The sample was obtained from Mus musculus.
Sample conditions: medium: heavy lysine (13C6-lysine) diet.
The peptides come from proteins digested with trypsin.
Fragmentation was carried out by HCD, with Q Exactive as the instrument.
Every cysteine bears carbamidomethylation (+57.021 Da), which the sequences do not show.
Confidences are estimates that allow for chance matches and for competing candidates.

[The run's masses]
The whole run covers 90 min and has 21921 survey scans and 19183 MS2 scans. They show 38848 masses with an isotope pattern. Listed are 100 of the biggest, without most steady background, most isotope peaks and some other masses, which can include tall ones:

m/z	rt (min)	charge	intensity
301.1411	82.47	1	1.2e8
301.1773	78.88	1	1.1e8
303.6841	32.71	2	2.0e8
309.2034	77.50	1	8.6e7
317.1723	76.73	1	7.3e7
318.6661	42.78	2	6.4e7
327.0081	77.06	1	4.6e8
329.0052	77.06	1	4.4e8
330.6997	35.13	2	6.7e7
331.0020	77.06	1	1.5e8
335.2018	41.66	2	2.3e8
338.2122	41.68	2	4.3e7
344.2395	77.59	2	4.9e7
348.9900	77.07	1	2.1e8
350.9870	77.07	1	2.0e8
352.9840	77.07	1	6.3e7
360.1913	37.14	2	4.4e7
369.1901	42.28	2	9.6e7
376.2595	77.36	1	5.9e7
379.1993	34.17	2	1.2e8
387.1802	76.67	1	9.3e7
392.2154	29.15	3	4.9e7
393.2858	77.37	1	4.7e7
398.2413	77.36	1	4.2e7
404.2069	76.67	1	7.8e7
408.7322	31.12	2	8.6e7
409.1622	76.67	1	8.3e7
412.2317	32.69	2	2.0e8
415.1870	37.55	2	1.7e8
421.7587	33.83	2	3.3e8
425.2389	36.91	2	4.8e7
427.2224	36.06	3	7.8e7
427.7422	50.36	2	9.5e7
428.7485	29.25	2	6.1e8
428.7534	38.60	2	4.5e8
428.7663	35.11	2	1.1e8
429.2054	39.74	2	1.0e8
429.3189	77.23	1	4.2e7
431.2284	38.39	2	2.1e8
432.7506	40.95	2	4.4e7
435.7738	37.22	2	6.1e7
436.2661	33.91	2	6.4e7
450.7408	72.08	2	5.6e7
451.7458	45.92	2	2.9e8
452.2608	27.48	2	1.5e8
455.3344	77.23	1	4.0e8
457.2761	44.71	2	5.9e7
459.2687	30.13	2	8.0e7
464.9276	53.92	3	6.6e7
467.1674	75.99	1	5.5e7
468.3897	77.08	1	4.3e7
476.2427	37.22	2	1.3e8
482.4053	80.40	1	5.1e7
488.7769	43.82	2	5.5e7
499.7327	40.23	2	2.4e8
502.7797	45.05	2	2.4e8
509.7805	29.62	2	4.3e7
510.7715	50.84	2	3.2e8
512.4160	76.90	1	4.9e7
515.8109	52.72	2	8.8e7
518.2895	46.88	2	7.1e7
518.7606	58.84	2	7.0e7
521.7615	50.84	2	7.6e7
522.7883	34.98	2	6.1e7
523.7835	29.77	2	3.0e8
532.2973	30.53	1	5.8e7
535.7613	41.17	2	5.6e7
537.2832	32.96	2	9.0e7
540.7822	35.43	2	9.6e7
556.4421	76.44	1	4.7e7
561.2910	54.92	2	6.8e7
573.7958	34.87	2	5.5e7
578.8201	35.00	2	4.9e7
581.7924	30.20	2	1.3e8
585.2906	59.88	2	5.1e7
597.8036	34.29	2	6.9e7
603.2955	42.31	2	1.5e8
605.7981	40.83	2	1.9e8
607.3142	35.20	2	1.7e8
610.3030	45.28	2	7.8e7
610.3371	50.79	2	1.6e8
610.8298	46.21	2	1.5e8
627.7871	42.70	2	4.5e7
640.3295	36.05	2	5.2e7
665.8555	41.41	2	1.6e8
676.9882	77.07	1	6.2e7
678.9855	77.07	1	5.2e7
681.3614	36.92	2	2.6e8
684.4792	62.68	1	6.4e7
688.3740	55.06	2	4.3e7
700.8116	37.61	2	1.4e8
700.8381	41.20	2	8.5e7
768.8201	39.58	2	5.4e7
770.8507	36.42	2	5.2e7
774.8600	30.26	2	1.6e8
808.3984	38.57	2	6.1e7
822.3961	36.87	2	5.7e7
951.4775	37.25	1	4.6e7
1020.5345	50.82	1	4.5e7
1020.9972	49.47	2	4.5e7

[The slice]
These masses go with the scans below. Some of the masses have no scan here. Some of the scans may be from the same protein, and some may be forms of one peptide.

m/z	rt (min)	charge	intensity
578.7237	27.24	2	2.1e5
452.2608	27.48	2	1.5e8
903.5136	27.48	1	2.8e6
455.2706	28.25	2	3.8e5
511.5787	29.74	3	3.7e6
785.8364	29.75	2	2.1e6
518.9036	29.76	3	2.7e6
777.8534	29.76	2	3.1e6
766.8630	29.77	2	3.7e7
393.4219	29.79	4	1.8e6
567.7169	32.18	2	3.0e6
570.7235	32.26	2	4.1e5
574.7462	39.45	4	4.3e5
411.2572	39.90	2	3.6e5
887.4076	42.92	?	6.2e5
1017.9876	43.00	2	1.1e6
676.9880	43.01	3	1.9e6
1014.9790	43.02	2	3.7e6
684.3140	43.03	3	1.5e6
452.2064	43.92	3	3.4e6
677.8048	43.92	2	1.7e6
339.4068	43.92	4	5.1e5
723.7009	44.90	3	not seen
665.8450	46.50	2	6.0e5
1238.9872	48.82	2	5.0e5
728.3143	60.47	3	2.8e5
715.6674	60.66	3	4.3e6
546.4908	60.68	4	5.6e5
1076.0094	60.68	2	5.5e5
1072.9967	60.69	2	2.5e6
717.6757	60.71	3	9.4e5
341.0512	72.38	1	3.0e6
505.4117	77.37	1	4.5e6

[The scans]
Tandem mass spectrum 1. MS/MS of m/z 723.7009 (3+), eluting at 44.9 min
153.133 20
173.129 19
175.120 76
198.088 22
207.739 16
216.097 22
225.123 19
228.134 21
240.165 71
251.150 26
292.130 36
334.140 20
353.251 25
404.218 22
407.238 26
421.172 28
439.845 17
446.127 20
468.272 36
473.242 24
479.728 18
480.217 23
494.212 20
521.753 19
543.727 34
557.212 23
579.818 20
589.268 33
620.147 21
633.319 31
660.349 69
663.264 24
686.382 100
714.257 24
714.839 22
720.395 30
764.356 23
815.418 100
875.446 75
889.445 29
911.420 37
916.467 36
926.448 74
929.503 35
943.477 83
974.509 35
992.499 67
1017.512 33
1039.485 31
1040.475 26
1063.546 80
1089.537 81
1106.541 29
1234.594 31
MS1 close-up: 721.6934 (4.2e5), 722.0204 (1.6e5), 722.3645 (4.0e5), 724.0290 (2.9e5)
Assignments:
- y1, 153.133
- int. SQ-H2O, 198.088
- int. SQ, 216.097
- y2, 240.165
- int. YQ, 292.130
- int. AFD, 334.140
- y3, 353.251
- b7 2+, 404.218
- int. YQE, 421.172
- y4, 468.272
- y6, 686.382
- b6, 720.395
- y7, 815.418
- y8-NH3, 926.448
- y8, 943.477
- b9-H2O, 974.509
- b9, 992.499
- b10, 1063.546
- y9-NH3, 1089.537
- y9, 1106.541
- y11, 1234.594
Top candidate: K[Label:13C(6)]QTIENSQGAYQEAFDISK[Label:13C(6)]
Match probability: 0.99
Protein: 14-3-3 protein theta (Ywhaq, P68254)

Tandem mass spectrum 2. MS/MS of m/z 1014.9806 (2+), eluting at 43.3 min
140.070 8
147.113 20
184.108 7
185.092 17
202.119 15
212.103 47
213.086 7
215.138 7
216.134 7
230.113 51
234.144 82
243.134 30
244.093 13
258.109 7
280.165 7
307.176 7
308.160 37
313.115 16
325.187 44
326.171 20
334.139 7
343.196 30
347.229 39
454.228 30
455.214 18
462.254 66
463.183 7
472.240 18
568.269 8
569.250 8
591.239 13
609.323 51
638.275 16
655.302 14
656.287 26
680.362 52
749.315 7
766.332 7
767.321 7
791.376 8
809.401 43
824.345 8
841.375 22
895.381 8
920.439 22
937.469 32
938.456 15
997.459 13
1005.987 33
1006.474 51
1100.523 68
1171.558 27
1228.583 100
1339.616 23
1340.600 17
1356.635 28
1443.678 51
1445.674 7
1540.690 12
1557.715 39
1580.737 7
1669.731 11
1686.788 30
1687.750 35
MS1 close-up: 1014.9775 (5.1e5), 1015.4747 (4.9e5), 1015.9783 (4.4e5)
Assignments:
- y1, 147.113
- a2, 202.119
- b2-H2O, 212.103
- b2-NH3, 213.086
- int. TI, 215.138
- y2-H2O, 216.134
- b2, 230.113
- y2, 234.144
- int. IE, 243.134
- int. EN, 244.093
- int. QE, 258.109
- b3-H2O, 325.187
- b3-NH3, 326.171
- int. AFD, 334.139
- b3, 343.196
- y3, 347.229
- b4-H2O, 454.228
- b4-NH3, 455.214
- y4, 462.254
- int. EAFD, 463.183
- b4, 472.240
- b5-H2O, 568.269
- b5-NH3, 569.250
- y5, 609.323
- b6-H2O, 655.302
- b6-NH3, 656.287
- y6, 680.362
- y7, 809.401
- b8-NH3, 841.375
- y8-NH3, 920.439
- y8, 937.469
- precursor-NH3 2+, 1006.474
- y9, 1100.523
- y10, 1171.558
- y11, 1228.583
- y12-NH3, 1339.616
- y12, 1356.635
- y13, 1443.678
- y14-NH3, 1540.690
- y14, 1557.715
- y15-NH3, 1669.731
Top candidate: QTIENSQGAYQEAFDISK
Match probability: 0.99
Protein: 14-3-3 protein theta (Ywhaq, P68254)

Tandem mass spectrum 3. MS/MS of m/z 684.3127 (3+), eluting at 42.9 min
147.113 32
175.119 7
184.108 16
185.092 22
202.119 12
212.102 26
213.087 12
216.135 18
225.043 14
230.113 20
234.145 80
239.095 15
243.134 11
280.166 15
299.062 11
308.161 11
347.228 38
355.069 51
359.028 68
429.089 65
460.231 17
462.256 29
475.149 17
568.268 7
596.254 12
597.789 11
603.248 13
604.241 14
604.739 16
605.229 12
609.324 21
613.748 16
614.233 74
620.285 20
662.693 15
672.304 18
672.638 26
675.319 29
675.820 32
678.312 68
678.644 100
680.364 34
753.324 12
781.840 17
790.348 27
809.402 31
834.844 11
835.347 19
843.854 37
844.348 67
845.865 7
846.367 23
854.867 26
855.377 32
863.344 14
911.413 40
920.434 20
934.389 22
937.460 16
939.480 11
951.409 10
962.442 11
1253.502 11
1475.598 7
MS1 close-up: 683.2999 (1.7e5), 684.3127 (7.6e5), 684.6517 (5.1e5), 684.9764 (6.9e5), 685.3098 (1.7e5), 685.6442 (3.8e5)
Assignments: no ion series assigned
Top candidate: no reliable match

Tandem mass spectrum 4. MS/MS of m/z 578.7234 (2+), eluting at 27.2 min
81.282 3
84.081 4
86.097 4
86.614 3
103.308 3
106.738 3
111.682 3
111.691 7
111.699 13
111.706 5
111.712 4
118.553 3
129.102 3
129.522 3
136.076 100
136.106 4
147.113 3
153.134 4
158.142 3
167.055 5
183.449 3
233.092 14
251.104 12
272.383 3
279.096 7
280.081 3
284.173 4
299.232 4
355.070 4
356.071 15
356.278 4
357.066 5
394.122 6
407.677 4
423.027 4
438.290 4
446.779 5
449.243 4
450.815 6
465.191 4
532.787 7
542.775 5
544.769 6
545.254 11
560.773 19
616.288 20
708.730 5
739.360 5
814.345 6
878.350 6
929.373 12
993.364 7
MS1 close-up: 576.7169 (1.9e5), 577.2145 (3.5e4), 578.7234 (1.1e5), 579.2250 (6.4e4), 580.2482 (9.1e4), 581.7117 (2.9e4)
Assignments:
- Imm-Y, 136.076
- y1-NH3, 136.106
- y1, 153.134
- a2, 251.104
- b2, 279.096
- y2, 284.173
- b3, 394.122
- y4, 545.254
- y5, 616.288
- y7, 878.350
- y8-CH4SO, 929.373
- y8, 993.364
Top candidate: YDDM[Oxidation]ATCMK[Label:13C(6)]
Match probability: 0.99
Protein: 14-3-3 protein theta (Ywhaq, P68254)

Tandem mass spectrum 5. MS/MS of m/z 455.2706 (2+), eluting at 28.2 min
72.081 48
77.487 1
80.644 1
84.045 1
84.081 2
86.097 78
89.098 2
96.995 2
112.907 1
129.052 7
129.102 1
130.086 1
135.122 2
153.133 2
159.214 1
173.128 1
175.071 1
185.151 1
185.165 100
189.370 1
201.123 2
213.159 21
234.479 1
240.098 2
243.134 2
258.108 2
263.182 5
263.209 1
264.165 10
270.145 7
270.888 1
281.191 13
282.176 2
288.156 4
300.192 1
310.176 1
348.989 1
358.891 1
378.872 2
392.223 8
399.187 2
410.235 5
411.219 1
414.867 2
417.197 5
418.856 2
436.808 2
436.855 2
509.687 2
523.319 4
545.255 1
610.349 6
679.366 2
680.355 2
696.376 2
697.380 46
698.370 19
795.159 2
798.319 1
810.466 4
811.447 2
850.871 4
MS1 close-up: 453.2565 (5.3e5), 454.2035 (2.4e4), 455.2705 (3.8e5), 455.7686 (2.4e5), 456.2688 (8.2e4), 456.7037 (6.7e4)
Assignments:
- Imm-V, 72.081
- Imm-E-H2O, 84.045
- Imm-L/I, 86.097
- y1-H2O, 135.122
- y1, 153.133
- int. IS-CO, 173.128
- int. SS, 175.071
- a2, 185.165
- int. IS, 201.123
- b2, 213.159
- int. EQ-H2O, 240.098
- int. IE, 243.134
- int. EQ, 258.108
- y2-H2O, 263.182
- y2-NH3, 264.165
- int. ISS-H2O, 270.145
- y2, 281.191
- int. ISS, 288.156
- b3, 300.192
- y3-H2O, 392.223
- y3, 410.235
- int. SSIE, 417.197
- y4, 523.319
- y5, 610.349
- y6-H2O, 679.366
- y6-NH3, 680.355
- y6, 697.380
- y7, 810.466
Top candidate: VISSIEQK[Label:13C(6)]
Match probability: 0.99
Protein: 14-3-3 protein theta (Ywhaq, P68254) (or a close relative)

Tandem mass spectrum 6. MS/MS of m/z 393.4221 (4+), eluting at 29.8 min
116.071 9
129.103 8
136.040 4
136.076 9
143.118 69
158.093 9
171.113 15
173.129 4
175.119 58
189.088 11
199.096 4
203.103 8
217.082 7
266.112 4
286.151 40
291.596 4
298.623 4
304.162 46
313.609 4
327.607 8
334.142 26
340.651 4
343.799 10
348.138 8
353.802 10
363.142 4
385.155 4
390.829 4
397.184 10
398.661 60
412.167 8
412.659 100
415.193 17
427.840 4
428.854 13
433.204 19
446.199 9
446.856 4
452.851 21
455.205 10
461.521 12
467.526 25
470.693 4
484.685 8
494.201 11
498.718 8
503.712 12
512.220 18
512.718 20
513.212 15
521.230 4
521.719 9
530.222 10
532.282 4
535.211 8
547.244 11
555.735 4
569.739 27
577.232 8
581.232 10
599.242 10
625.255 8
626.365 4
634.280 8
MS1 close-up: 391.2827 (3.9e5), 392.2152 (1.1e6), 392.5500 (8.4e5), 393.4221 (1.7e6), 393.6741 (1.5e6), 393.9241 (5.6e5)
Assignments:
- a2, 143.118
- y1-NH3, 158.093
- b2, 171.113
- y1, 175.119
- y2-H2O, 286.151
- y2, 304.162
- y3-H2O, 415.193
- y3, 433.204
- y8-NH3 2+, 484.685
- y4-NH3, 530.222
- y4, 547.244
- y5, 634.280
Top candidate: AVTEQGAELSNEER, carrying a calcium ion in place of two protons (+37.947 Da) at an undetermined site
Match probability: 0.90
Protein: 14-3-3 protein theta (Ywhaq, P68254)

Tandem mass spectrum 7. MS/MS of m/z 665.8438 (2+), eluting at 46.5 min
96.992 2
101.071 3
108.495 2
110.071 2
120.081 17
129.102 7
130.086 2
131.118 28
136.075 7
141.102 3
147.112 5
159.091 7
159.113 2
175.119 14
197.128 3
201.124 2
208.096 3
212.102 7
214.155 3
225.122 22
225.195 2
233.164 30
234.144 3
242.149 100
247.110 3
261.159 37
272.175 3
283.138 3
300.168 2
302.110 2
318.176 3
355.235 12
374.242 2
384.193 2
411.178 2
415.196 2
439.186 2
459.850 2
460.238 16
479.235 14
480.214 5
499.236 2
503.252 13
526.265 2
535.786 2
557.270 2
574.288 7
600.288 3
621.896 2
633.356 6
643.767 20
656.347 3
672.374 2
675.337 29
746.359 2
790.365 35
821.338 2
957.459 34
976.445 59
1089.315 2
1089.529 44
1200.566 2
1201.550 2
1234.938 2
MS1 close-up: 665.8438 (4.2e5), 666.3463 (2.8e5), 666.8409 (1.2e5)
Assignments:
- Imm-Q, 101.071
- Imm-W, 159.091
- y1, 175.119
- a2, 214.155
- b2-NH3, 225.122
- b2, 242.149
- y2-H2O, 300.168
- int. WD, 302.110
- y2, 318.176
- b3, 355.235
- int. IWD, 415.196
- y8-NH3 2+, 480.214
- y4, 503.252
- y5-NH3, 557.270
- y5, 574.288
- y10-H2O 2+, 600.288
- b5, 656.347
- y6, 675.337
- y7, 790.365
- y8, 976.445
- y9, 1089.529
- y10-NH3, 1200.566
Top candidate: LQIWDTAGQE[Methyl]R
Match probability: 0.90
Protein: Ras-related protein Rab-12 (Rab12, P35283) (or a close relative)

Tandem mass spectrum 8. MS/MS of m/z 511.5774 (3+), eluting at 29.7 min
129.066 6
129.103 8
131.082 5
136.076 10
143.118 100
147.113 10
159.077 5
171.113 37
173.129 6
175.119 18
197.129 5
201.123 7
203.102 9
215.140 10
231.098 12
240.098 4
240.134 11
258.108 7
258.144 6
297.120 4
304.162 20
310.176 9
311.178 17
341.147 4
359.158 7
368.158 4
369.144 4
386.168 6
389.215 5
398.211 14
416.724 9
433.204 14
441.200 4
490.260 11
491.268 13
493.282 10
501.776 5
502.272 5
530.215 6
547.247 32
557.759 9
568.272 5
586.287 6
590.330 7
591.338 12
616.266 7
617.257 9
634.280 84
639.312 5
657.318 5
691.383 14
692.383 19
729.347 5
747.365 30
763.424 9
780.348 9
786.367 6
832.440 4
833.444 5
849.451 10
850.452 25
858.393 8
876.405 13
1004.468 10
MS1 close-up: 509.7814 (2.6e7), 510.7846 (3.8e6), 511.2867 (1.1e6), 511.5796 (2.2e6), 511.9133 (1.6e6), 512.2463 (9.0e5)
Compared with scan 6, this peptide measures about 37.95 Da lighter. The peaks in common include that scan's b2, y1, y2, y3, y4 and y5.
Assignments:
- int. GA, 129.066
- a2, 143.118
- b2, 171.113
- int. VT-CO, 173.129
- y1, 175.119
- int. VT, 201.123
- int. TE-CO, 203.102
- int. TE, 231.098
- int. EQ-H2O, 240.098
- int. EQ, 258.108
- y2, 304.162
- int. TEQ-H2O, 341.147
- int. TEQ, 359.158
- int. EQGA, 386.168
- y3, 433.204
- y4, 547.247
- y10-H2O 2+, 557.759
- b6-H2O, 568.272
- b6, 586.287
- y5-H2O, 616.266
- y5-NH3, 617.257
- y5, 634.280
- b7-H2O, 639.312
- b7, 657.318
- y6-H2O, 729.347
- y6, 747.365
- b8, 786.367
- y7-H2O, 858.393
- y7, 876.405
- y9, 1004.468
Top candidate: AVTEQGAELSNEER
Match probability: 0.99
Protein: 14-3-3 protein theta (Ywhaq, P68254)

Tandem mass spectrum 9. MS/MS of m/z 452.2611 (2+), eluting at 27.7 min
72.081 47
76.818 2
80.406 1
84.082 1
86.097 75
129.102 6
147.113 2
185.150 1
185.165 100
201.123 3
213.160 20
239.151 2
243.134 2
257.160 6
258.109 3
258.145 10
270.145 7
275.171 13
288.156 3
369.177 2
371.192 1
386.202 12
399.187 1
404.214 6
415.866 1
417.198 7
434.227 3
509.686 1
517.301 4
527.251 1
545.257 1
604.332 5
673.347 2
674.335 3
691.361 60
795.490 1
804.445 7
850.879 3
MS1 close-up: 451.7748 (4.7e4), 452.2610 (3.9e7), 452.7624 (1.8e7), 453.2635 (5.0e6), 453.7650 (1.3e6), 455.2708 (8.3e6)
Compared with scan 5, the neutral mass is about 6.02 Da lighter. Shared peaks include that scan's b2. Moved by the same mass: scan 5's y1 to 147.113, y2 to 275.171, y3 to 404.214, y4 to 517.301, y5 to 604.332.
Assignments:
- Imm-V, 72.081
- Imm-K-NH3, 84.082
- Imm-L/I, 86.097
- y1-H2O, 129.102
- y1, 147.113
- a2, 185.165
- int. IS, 201.123
- b2, 213.160
- int. IE, 243.134
- y2-H2O, 257.160
- int. EQ, 258.109
- y2-NH3, 258.145
- int. ISS-H2O, 270.145
- y2, 275.171
- int. ISS, 288.156
- int. IEQ, 371.192
- y3-H2O, 386.202
- y3, 404.214
- int. SSIE, 417.198
- y4, 517.301
- y5, 604.332
- y6-H2O, 673.347
- y6-NH3, 674.335
- y6, 691.361
- y7, 804.445
Top candidate: VISSIEQK
Match probability: 0.95
Protein: 14-3-3 protein theta (Ywhaq, P68254) (or a close relative)

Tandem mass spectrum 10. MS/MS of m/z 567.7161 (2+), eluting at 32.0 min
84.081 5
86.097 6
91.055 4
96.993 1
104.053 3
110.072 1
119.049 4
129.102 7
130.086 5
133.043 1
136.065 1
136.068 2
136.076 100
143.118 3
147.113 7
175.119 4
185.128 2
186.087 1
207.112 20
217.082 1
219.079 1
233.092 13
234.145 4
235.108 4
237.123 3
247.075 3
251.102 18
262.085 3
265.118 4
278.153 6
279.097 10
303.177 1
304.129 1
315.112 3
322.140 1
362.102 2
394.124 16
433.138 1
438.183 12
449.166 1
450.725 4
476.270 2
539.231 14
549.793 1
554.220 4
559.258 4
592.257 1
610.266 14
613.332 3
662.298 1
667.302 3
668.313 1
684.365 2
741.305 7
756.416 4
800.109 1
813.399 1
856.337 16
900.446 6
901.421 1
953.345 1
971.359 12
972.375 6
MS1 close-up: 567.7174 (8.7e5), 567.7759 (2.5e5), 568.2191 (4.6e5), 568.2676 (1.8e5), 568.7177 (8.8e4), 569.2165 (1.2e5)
Against scan 4, the neutral mass is about 22.01 Da lighter. The peaks in common include that scan's b2 and b3. Moved by the same mass: scan 4's y7 to 856.337, y8 to 971.359.
Assignments:
- Imm-K-NH3, 84.081
- Imm-M, 104.053
- y1-H2O, 129.102
- y1-NH3, 130.086
- Imm-C(cam), 133.043
- Imm-Y, 136.076
- y1, 147.113
- int. DM-CO, 219.079
- int. DM, 247.075
- a2, 251.102
- int. TC, 262.085
- y2, 278.153
- b2, 279.097
- int. DDM, 362.102
- b3, 394.124
- int. DDMA, 433.138
- y3, 438.183
- y4, 539.231
- y5-H2O, 592.257
- y5, 610.266
- y6, 741.305
- y7, 856.337
- y8-H2O, 953.345
- y8, 971.359
Top candidate: YDDMATCMK
Match probability: 0.99
Protein: 14-3-3 protein theta (Ywhaq, P68254)

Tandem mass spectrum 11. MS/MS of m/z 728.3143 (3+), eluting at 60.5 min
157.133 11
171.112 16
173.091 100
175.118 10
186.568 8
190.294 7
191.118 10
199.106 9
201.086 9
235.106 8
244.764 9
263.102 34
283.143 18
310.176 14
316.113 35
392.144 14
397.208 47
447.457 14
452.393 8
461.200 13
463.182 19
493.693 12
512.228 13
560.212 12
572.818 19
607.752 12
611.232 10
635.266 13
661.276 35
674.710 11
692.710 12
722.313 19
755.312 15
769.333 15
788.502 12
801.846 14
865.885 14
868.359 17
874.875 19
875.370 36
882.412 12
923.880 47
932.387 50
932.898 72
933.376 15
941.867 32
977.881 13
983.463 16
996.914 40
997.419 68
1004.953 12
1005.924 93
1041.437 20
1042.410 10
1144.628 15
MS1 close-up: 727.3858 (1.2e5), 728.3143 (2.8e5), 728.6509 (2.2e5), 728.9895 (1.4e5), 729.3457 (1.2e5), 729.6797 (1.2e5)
Assignments:
- b2, 173.091
- y3 2+, 199.106
- int. EA, 201.086
- int. FD-CO, 235.106
- int. FD, 263.102
- y2, 310.176
- int. DEA, 316.113
- int. FDE, 392.144
- y3, 397.208
- int. AFDE, 463.182
- y4, 512.228
- b6, 635.266
- precursor-H2O 3+, 722.313
- y6, 755.312
- y14-NH3 2+, 801.846
- y15-H2O 2+, 865.885
- y15 2+, 874.875
- y15 2+ isotope, 875.370
- y16-NH3 2+, 923.880
- y16 2+, 932.387
- y17-H2O 2+, 996.914
- y17-NH3 2+, 997.419
- y17 2+, 1005.924
- y18 2+, 1041.437
Top candidate: TAFDEAIAELDTLNEDSYK + a calcium ion in place of two protons (+37.947 Da) (site open)
Match probability: 0.90
Protein: 14-3-3 protein theta (Ywhaq, P68254)

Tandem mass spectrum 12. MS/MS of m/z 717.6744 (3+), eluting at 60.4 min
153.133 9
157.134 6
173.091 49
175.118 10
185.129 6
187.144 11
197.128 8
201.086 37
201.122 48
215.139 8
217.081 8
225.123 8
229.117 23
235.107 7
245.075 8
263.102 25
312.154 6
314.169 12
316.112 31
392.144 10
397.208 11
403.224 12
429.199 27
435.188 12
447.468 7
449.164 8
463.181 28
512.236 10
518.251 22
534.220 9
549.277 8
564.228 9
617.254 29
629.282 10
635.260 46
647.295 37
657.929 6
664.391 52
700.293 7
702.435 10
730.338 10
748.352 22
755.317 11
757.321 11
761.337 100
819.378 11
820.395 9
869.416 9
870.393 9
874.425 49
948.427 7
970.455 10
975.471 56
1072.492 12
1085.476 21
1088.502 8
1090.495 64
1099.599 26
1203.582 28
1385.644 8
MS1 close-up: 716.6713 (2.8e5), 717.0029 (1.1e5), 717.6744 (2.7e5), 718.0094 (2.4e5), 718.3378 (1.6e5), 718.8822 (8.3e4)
Assignments:
- y1, 153.133
- int. AI-CO, 157.134
- b2, 173.091
- int. AI, 185.129
- int. TL-CO, 187.144
- int. TL-H2O, 197.128
- int. EA, 201.086
- int. LD-CO, 201.122
- int. TL, 215.139
- int. DT, 217.081
- int. LD, 229.117
- int. FD-CO, 235.107
- int. DE, 245.075
- int. FD, 263.102
- int. EAI, 314.169
- int. DEA, 316.112
- int. FDE, 392.144
- y3, 403.224
- y7-NH3 2+, 429.199
- b4, 435.188
- int. AFDE, 463.181
- y4, 518.251
- b5, 564.228
- b6-H2O, 617.254
- y5-H2O, 629.282
- b6, 635.260
- y5, 647.295
- b7-H2O, 730.338
- b7, 748.352
- y6, 761.337
- b8, 819.378
- y7, 874.425
- b9, 948.427
- y8, 975.471
- y9-H2O, 1072.492
- y9, 1090.495
- y10, 1203.582
- y12-H2O, 1385.644
Top candidate: TAFDEAIAELDTLNEDSYK[Label:13C(6)]
Match probability: 0.99
Protein: 14-3-3 protein theta (Ywhaq, P68254)

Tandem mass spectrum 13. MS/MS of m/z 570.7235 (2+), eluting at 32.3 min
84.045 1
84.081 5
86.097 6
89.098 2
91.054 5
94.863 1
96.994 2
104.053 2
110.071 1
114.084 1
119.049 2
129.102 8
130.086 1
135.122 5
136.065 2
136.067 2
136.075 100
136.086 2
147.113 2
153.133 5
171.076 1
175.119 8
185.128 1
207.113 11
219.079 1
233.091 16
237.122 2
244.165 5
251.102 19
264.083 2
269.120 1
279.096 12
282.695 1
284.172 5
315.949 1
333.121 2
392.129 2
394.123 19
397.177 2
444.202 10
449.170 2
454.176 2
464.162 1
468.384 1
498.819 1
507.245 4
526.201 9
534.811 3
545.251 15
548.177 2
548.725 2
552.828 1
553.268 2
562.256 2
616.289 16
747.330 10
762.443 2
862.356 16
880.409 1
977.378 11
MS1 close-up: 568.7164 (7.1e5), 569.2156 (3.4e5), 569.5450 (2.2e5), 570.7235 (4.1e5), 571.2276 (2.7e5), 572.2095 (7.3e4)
Against scan 10, the neutral mass is about 6.01 Da heavier. Recurring here: scan 10's b2 and b3. Moved by the same mass: scan 10's y1 to 153.133, y2 to 284.172, y3 to 444.202, y4 to 545.251, y5 to 616.289.
Assignments:
- Imm-M, 104.053
- y1-H2O, 135.122
- Imm-Y, 136.075
- y1, 153.133
- a2, 251.102
- b2, 279.096
- y2, 284.172
- int. ATC, 333.121
- b3, 394.123
- y3, 444.202
- int. MATC, 464.162
- y4, 545.251
- y5, 616.289
- y6, 747.330
- y7, 862.356
- y8, 977.378
Top candidate: YDDMATCMK[Label:13C(6)]
Match probability: 0.99
Protein: 14-3-3 protein theta (Ywhaq, P68254)

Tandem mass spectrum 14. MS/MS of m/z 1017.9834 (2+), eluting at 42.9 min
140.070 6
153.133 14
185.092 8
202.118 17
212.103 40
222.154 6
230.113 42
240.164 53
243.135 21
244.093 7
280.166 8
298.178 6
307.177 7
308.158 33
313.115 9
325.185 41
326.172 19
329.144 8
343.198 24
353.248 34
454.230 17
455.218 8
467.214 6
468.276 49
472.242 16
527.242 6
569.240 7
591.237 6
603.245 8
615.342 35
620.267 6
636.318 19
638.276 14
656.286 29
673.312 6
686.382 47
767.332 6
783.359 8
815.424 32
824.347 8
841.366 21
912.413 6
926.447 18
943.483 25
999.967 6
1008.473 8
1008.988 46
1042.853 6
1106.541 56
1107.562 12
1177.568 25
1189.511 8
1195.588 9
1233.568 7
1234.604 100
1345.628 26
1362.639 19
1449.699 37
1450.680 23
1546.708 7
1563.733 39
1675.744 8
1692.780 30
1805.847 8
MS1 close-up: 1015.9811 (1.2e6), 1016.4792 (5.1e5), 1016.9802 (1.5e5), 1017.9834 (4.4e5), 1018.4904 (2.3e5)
Relative to scan 2, the neutral mass is about 6.01 Da heavier. Shared peaks include that scan's b2, b3 and b4. Moved by the same mass: scan 2's y5 to 615.342, y6 to 686.382, y7 to 815.424, y8 to 943.483, y9 to 1106.541.
Assignments:
- y1, 153.133
- a2, 202.118
- b2-H2O, 212.103
- y2-H2O, 222.154
- b2, 230.113
- y2, 240.164
- int. IE, 243.135
- int. EN, 244.093
- b3-H2O, 325.185
- b3-NH3, 326.172
- int. QEA, 329.144
- b3, 343.198
- y3, 353.248
- b4-H2O, 454.230
- b4-NH3, 455.218
- y4, 468.276
- b4, 472.242
- y5, 615.342
- b6-NH3, 656.286
- b6, 673.312
- y6, 686.382
- b7-H2O, 783.359
- y7, 815.424
- b8-NH3, 841.366
- b9-NH3, 912.413
- y8-NH3, 926.447
- y8, 943.483
- precursor-H2O 2+, 1008.988
- y9, 1106.541
- y10, 1177.568
- y11, 1234.604
- y12-NH3, 1345.628
- y13, 1449.699
- y14-NH3, 1546.708
- y14, 1563.733
- y15-NH3, 1675.744
- y15, 1692.780
- y16, 1805.847
Top candidate: QTIENSQGAYQEAFDISK[Label:13C(6)]
Match probability: 0.99
Protein: 14-3-3 protein theta (Ywhaq, P68254)

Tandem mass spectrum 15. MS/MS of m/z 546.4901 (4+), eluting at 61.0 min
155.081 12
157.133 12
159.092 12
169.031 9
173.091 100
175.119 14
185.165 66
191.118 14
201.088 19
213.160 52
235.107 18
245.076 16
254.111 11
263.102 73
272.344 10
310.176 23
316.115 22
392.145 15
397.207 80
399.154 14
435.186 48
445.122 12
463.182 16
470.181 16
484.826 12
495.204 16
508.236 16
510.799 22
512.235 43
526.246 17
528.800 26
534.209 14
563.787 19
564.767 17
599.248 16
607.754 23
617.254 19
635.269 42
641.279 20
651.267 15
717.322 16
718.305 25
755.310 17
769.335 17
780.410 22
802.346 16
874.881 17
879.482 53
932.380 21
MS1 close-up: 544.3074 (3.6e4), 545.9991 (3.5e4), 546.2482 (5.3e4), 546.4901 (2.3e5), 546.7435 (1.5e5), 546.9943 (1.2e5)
Same neutral mass as scan 11, in a different charge state. A modification may sit on another residue here, which would move the fragments between the two sites. Shared peaks include scan 11's b2, b6, y2, y3, y4, y6, y15 2+ and y16 2+.
Assignments:
- b2-H2O, 155.081
- b2, 173.091
- y2, 310.176
- int. DEA, 316.115
- int. FDE, 392.145
- y3, 397.207
- b4, 435.186
- int. AFDE, 463.182
- y4-NH3, 495.204
- y4, 512.235
- b6-H2O, 617.254
- b6, 635.269
- y5, 641.279
- y12 2+, 718.305
- y6, 755.310
- y15 2+, 874.881
- y16 2+, 932.380
Top candidate: TAFDEAIAELDTLNEDSYK + a potassium ion in place of a proton (+37.956 Da) (site open)
Match probability: 0.90
Protein: 14-3-3 protein theta (Ywhaq, P68254)

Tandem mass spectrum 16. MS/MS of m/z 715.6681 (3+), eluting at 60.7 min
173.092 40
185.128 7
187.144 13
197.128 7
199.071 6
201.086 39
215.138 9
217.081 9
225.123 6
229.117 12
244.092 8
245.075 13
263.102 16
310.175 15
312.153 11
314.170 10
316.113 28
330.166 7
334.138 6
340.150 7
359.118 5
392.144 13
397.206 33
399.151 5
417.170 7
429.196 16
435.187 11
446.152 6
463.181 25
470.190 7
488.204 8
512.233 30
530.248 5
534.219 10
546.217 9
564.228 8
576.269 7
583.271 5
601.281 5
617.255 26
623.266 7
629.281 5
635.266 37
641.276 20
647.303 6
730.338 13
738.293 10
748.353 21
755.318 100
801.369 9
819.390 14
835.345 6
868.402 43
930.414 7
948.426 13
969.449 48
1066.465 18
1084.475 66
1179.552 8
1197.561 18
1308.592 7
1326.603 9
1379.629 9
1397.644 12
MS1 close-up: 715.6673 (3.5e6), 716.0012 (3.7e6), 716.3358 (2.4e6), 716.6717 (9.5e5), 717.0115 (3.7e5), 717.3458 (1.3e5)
Compared with scan 12, this peptide measures about 6.02 Da lighter. Recurring here: scan 12's b2, b4, b5, b6, b7, b8 and b9. Shifted by that mass: that scan's y3 to 397.206, y4 to 512.233, y5 to 641.276, y6 to 755.318, y7 to 868.402.
Assignments:
- b2, 173.092
- int. AI, 185.128
- int. TL-CO, 187.144
- int. TL-H2O, 197.128
- int. DT-H2O, 199.071
- int. EA, 201.086
- int. TL, 215.138
- int. DT, 217.081
- int. LD, 229.117
- int. NE, 244.092
- int. DE, 245.075
- int. FD, 263.102
- y2, 310.175
- int. LDT-H2O, 312.153
- int. EAI, 314.170
- int. DEA, 316.113
- int. LDT, 330.166
- int. AFD, 334.138
- int. NED, 359.118
- int. FDE, 392.144
- y3, 397.206
- int. DEAI, 429.196
- b4, 435.187
- int. NEDS, 446.152
- int. AFDE, 463.181
- y4, 512.233
- b5-H2O, 546.217
- b5, 564.228
- b6-H2O, 617.255
- y5-H2O, 623.266
- b6, 635.266
- y5, 641.276
- b7-H2O, 730.338
- y6-NH3, 738.293
- b7, 748.353
- y6, 755.318
- b8-H2O, 801.369
- b8, 819.390
- y7, 868.402
- b9-H2O, 930.414
- b9, 948.426
- y8, 969.449
- y9-H2O, 1066.465
- y9, 1084.475
- y10-H2O, 1179.552
- y10, 1197.561
- y11-H2O, 1308.592
- y11, 1326.603
- y12-H2O, 1379.629
- y12, 1397.644
Top candidate: TAFDEAIAELDTLNEDSYK
Match probability: 0.99
Protein: 14-3-3 protein theta (Ywhaq, P68254)

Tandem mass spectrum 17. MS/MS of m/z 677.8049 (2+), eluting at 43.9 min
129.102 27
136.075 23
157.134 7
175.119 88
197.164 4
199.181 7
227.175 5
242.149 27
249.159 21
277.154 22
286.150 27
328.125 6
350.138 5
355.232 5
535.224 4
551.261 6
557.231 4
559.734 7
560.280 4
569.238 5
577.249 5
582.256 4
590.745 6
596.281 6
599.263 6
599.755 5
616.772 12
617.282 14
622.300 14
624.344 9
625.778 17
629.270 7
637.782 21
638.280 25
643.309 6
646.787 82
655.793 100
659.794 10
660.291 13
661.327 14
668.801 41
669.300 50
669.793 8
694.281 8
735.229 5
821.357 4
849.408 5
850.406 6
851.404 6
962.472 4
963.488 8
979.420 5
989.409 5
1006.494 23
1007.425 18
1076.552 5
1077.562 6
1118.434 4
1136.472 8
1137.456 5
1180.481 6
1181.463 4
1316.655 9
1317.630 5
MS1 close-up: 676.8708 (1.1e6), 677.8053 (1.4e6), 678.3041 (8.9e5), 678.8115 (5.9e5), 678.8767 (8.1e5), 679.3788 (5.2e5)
Compared with scan 7, the neutral mass is about 23.92 Da heavier. The peaks in common include scan 7's b2, b3 and y1.
Assignments:
- y1, 175.119
- b2, 242.149
- y2-H2O, 286.150
- b3, 355.232
- y9 2+, 557.231
- y5, 560.280
- y6-H2O, 643.309
- y6, 661.327
- precursor-H2O 2+, 668.801
- precursor-NH3 2+, 669.300
- b5, 694.281
- b10, 1180.481
Top candidate: LQIWDTAGQER with a calcium ion in place of two protons (+37.947 Da) (unlocalised)
Match probability: 0.90
Protein: Ras-related protein Rab-12 (Rab12, P35283) (or a close relative)

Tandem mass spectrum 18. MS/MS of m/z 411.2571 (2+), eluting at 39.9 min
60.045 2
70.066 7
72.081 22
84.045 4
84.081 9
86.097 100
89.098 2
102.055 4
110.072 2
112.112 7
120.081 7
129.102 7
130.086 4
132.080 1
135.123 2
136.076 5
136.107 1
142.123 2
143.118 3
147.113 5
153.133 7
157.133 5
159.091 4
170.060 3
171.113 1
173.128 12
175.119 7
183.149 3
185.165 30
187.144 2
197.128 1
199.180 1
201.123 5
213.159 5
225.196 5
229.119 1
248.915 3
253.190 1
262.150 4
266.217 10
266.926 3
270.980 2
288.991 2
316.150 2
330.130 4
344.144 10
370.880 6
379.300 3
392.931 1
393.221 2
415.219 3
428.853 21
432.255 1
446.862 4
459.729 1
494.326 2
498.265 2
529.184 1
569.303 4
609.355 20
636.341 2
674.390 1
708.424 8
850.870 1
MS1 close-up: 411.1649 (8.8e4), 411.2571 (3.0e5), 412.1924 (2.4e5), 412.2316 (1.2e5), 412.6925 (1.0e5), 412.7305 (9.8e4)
Assignments:
- Imm-V, 72.081
- Imm-L/I, 86.097
- y1-H2O, 135.123
- y1-NH3, 136.107
- y1, 153.133
- a2, 185.165
- int. DI-CO, 201.123
- b2, 213.159
- int. DI, 229.119
- y2, 266.217
- int. VDD, 330.130
- int. DDI, 344.144
- y3, 379.300
- y4, 494.326
- y5, 609.355
- y6, 708.424
Top candidate: LVDDILK[Label:13C(6)]
Match probability: 0.99
Protein: Ras-related protein Rab-12 (Rab12, P35283)

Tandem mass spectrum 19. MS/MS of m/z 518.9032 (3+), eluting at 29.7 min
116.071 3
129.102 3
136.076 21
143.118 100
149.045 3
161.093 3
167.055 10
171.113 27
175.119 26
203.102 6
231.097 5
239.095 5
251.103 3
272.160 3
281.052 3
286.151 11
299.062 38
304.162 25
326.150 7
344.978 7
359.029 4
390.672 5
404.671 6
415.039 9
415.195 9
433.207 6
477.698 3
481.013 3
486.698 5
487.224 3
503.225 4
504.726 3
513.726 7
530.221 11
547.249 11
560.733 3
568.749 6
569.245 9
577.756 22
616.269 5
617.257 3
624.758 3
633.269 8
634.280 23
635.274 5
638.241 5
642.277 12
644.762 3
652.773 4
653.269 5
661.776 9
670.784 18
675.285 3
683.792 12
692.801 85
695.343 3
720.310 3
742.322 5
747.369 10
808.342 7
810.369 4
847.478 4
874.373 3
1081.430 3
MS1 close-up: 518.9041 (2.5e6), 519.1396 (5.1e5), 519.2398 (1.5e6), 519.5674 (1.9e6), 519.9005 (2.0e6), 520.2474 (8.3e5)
Relative to scan 8, this peptide measures about 21.98 Da heavier. Recurring here: that scan's b2, y1, y2, y3, y4, y5 and y6. Moved by the same mass: that scan's b8 to 808.342.
Assignments:
- a2, 143.118
- b2, 171.113
- y1, 175.119
- int. TE-CO, 203.102
- int. TE, 231.097
- b3, 272.160
- y2-H2O, 286.151
- y2, 304.162
- y3-H2O, 415.195
- y3, 433.207
- y9-H2O 2+, 504.726
- y9 2+, 513.726
- y4-NH3, 530.221
- y4, 547.249
- y10-H2O 2+, 568.749
- y10-NH3 2+, 569.245
- y10 2+, 577.756
- y5-H2O, 616.269
- y5-NH3, 617.257
- y11-H2O 2+, 633.269
- y5, 634.280
- y11 2+, 642.277
- y12-H2O 2+, 683.792
- y12 2+, 692.801
- y6, 747.369
- b8, 808.342
Top candidate: AVTEQGAELSNEER and a sodium ion in place of a proton (+21.982 Da), position not fixed by the fragments
Match probability: 0.90
Protein: 14-3-3 protein theta (Ywhaq, P68254)

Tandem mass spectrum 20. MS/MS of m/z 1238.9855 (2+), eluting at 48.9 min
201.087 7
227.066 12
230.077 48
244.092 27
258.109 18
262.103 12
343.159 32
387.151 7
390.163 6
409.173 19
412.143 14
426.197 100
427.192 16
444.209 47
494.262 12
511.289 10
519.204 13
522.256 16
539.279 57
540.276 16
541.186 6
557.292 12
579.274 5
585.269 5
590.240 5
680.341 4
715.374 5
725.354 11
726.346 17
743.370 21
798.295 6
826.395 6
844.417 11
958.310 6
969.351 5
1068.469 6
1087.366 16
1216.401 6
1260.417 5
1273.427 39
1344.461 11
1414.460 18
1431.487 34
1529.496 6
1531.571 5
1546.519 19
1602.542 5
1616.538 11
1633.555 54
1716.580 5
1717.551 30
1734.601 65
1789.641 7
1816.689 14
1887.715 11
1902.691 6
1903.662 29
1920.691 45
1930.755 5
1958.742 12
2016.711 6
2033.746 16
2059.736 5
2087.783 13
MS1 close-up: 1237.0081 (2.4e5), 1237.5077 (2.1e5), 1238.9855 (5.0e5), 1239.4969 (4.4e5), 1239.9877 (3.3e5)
Assignments:
- int. AE, 201.087
- b2, 230.077
- y2-H2O, 244.092
- int. AGE, 258.109
- y2, 262.103
- b3, 343.159
- int. AGEE, 387.151
- y4, 390.163
- b4-H2O, 426.197
- b4, 444.209
- y5, 519.204
- b5-H2O, 539.279
- b5, 557.292
- y6, 590.240
- a6, 715.374
- b6-H2O, 725.354
- b6-NH3, 726.346
- b6, 743.370
- y8, 798.295
- b7-H2O, 826.395
- b7, 844.417
- y9, 958.310
- y10, 1087.366
- y11, 1216.401
- y12, 1273.427
- y13, 1344.461
- y14-NH3, 1414.460
- y14, 1431.487
- y15-NH3, 1529.496
- y15, 1546.519
- y16-NH3, 1616.538
- y16, 1633.555
- y17-H2O, 1716.580
- y17-NH3, 1717.551
- y17, 1734.601
- b16, 1816.689
- b17, 1887.715
- y18-H2O, 1902.691
- y18-NH3, 1903.662
- y18, 1920.691
- b18, 1958.742
- y19-NH3, 2016.711
- y19, 2033.746
- b19, 2087.783
Top candidate: DNLTLWTSDSAGEECDAAEGAEN with a sodium ion in place of a proton (+21.982 Da); the site is not settled
Match probability: 0.90
Protein: 14-3-3 protein theta (Ywhaq, P68254)

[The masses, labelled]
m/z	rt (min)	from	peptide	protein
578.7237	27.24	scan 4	YDDM[Oxidation]ATCMK[Label:13C(6)]	Ywhaq
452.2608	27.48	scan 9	VISSIEQK	Ywhaq (or a close relative)
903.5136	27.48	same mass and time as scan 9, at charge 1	VISSIEQK	Ywhaq (or a close relative)
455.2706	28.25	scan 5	VISSIEQK[Label:13C(6)]	Ywhaq (or a close relative)
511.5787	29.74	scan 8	AVTEQGAELSNEER	Ywhaq
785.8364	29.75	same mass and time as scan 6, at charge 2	AVTEQGAELSNEER with a calcium ion in place of two protons (+37.947 Da); the site is not settled	Ywhaq
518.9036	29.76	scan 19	AVTEQGAELSNEER + a sodium ion in place of a proton (+21.982 Da) (site open)	Ywhaq
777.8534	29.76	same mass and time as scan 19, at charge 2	AVTEQGAELSNEER + a sodium ion in place of a proton (+21.982 Da) (site open)	Ywhaq
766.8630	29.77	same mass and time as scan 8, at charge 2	AVTEQGAELSNEER	Ywhaq
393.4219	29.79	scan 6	AVTEQGAELSNEER and a calcium ion in place of two protons (+37.947 Da), position not fixed by the fragments	Ywhaq
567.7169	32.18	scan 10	YDDMATCMK	Ywhaq
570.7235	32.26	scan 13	YDDMATCMK[Label:13C(6)]	Ywhaq
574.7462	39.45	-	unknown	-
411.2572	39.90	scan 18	LVDDILK[Label:13C(6)]	Rab12
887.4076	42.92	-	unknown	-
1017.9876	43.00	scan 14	QTIENSQGAYQEAFDISK[Label:13C(6)]	Ywhaq
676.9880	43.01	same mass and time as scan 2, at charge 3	QTIENSQGAYQEAFDISK	Ywhaq
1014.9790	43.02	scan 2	QTIENSQGAYQEAFDISK	Ywhaq
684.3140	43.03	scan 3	unknown	-
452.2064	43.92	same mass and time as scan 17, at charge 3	LQIWDTAGQER plus a calcium ion in place of two protons (+37.947 Da), site not determined	Rab12 (or a close relative)
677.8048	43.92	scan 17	LQIWDTAGQER with a calcium ion in place of two protons (+37.947 Da); the site is not settled	Rab12 (or a close relative)
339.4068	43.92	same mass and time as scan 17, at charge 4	LQIWDTAGQER plus a calcium ion in place of two protons (+37.947 Da), site not determined	Rab12 (or a close relative)
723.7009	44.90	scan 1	K[Label:13C(6)]QTIENSQGAYQEAFDISK[Label:13C(6)]	Ywhaq
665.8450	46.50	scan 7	LQIWDTAGQE[Methyl]R	Rab12 (or a close relative)
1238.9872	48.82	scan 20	DNLTLWTSDSAGEECDAAEGAEN with a sodium ion in place of a proton (+21.982 Da) (unlocalised)	Ywhaq
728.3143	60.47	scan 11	TAFDEAIAELDTLNEDSYK plus a calcium ion in place of two protons (+37.947 Da), site not determined	Ywhaq
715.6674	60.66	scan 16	TAFDEAIAELDTLNEDSYK	Ywhaq
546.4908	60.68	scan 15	TAFDEAIAELDTLNEDSYK and a potassium ion in place of a proton (+37.956 Da), position not fixed by the fragments	Ywhaq
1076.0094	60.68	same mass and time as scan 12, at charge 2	TAFDEAIAELDTLNEDSYK[Label:13C(6)]	Ywhaq
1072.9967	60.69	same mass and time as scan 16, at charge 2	TAFDEAIAELDTLNEDSYK	Ywhaq
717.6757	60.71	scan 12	TAFDEAIAELDTLNEDSYK[Label:13C(6)]	Ywhaq
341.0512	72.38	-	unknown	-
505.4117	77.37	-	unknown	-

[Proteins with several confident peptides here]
- Scans 1, 2, 4, 5, 6, 8, 9, 10, 11, 12, 13, 14, 15, 16, 19 and 20: 7 peptides of 14-3-3 protein theta (Ywhaq, P68254). These scans cover residues 19-41, 61-68, 139-157, 194-212 and 223-245 of its 245 residues. 1 of the peptides could also come from a close relative.
- Scans 7, 17 and 18: 2 peptides of Ras-related protein Rab-12 (Rab12, P35283). These scans cover residues 92-102 and 199-205 of its 243 residues. 1 of the peptides could also come from a close relative.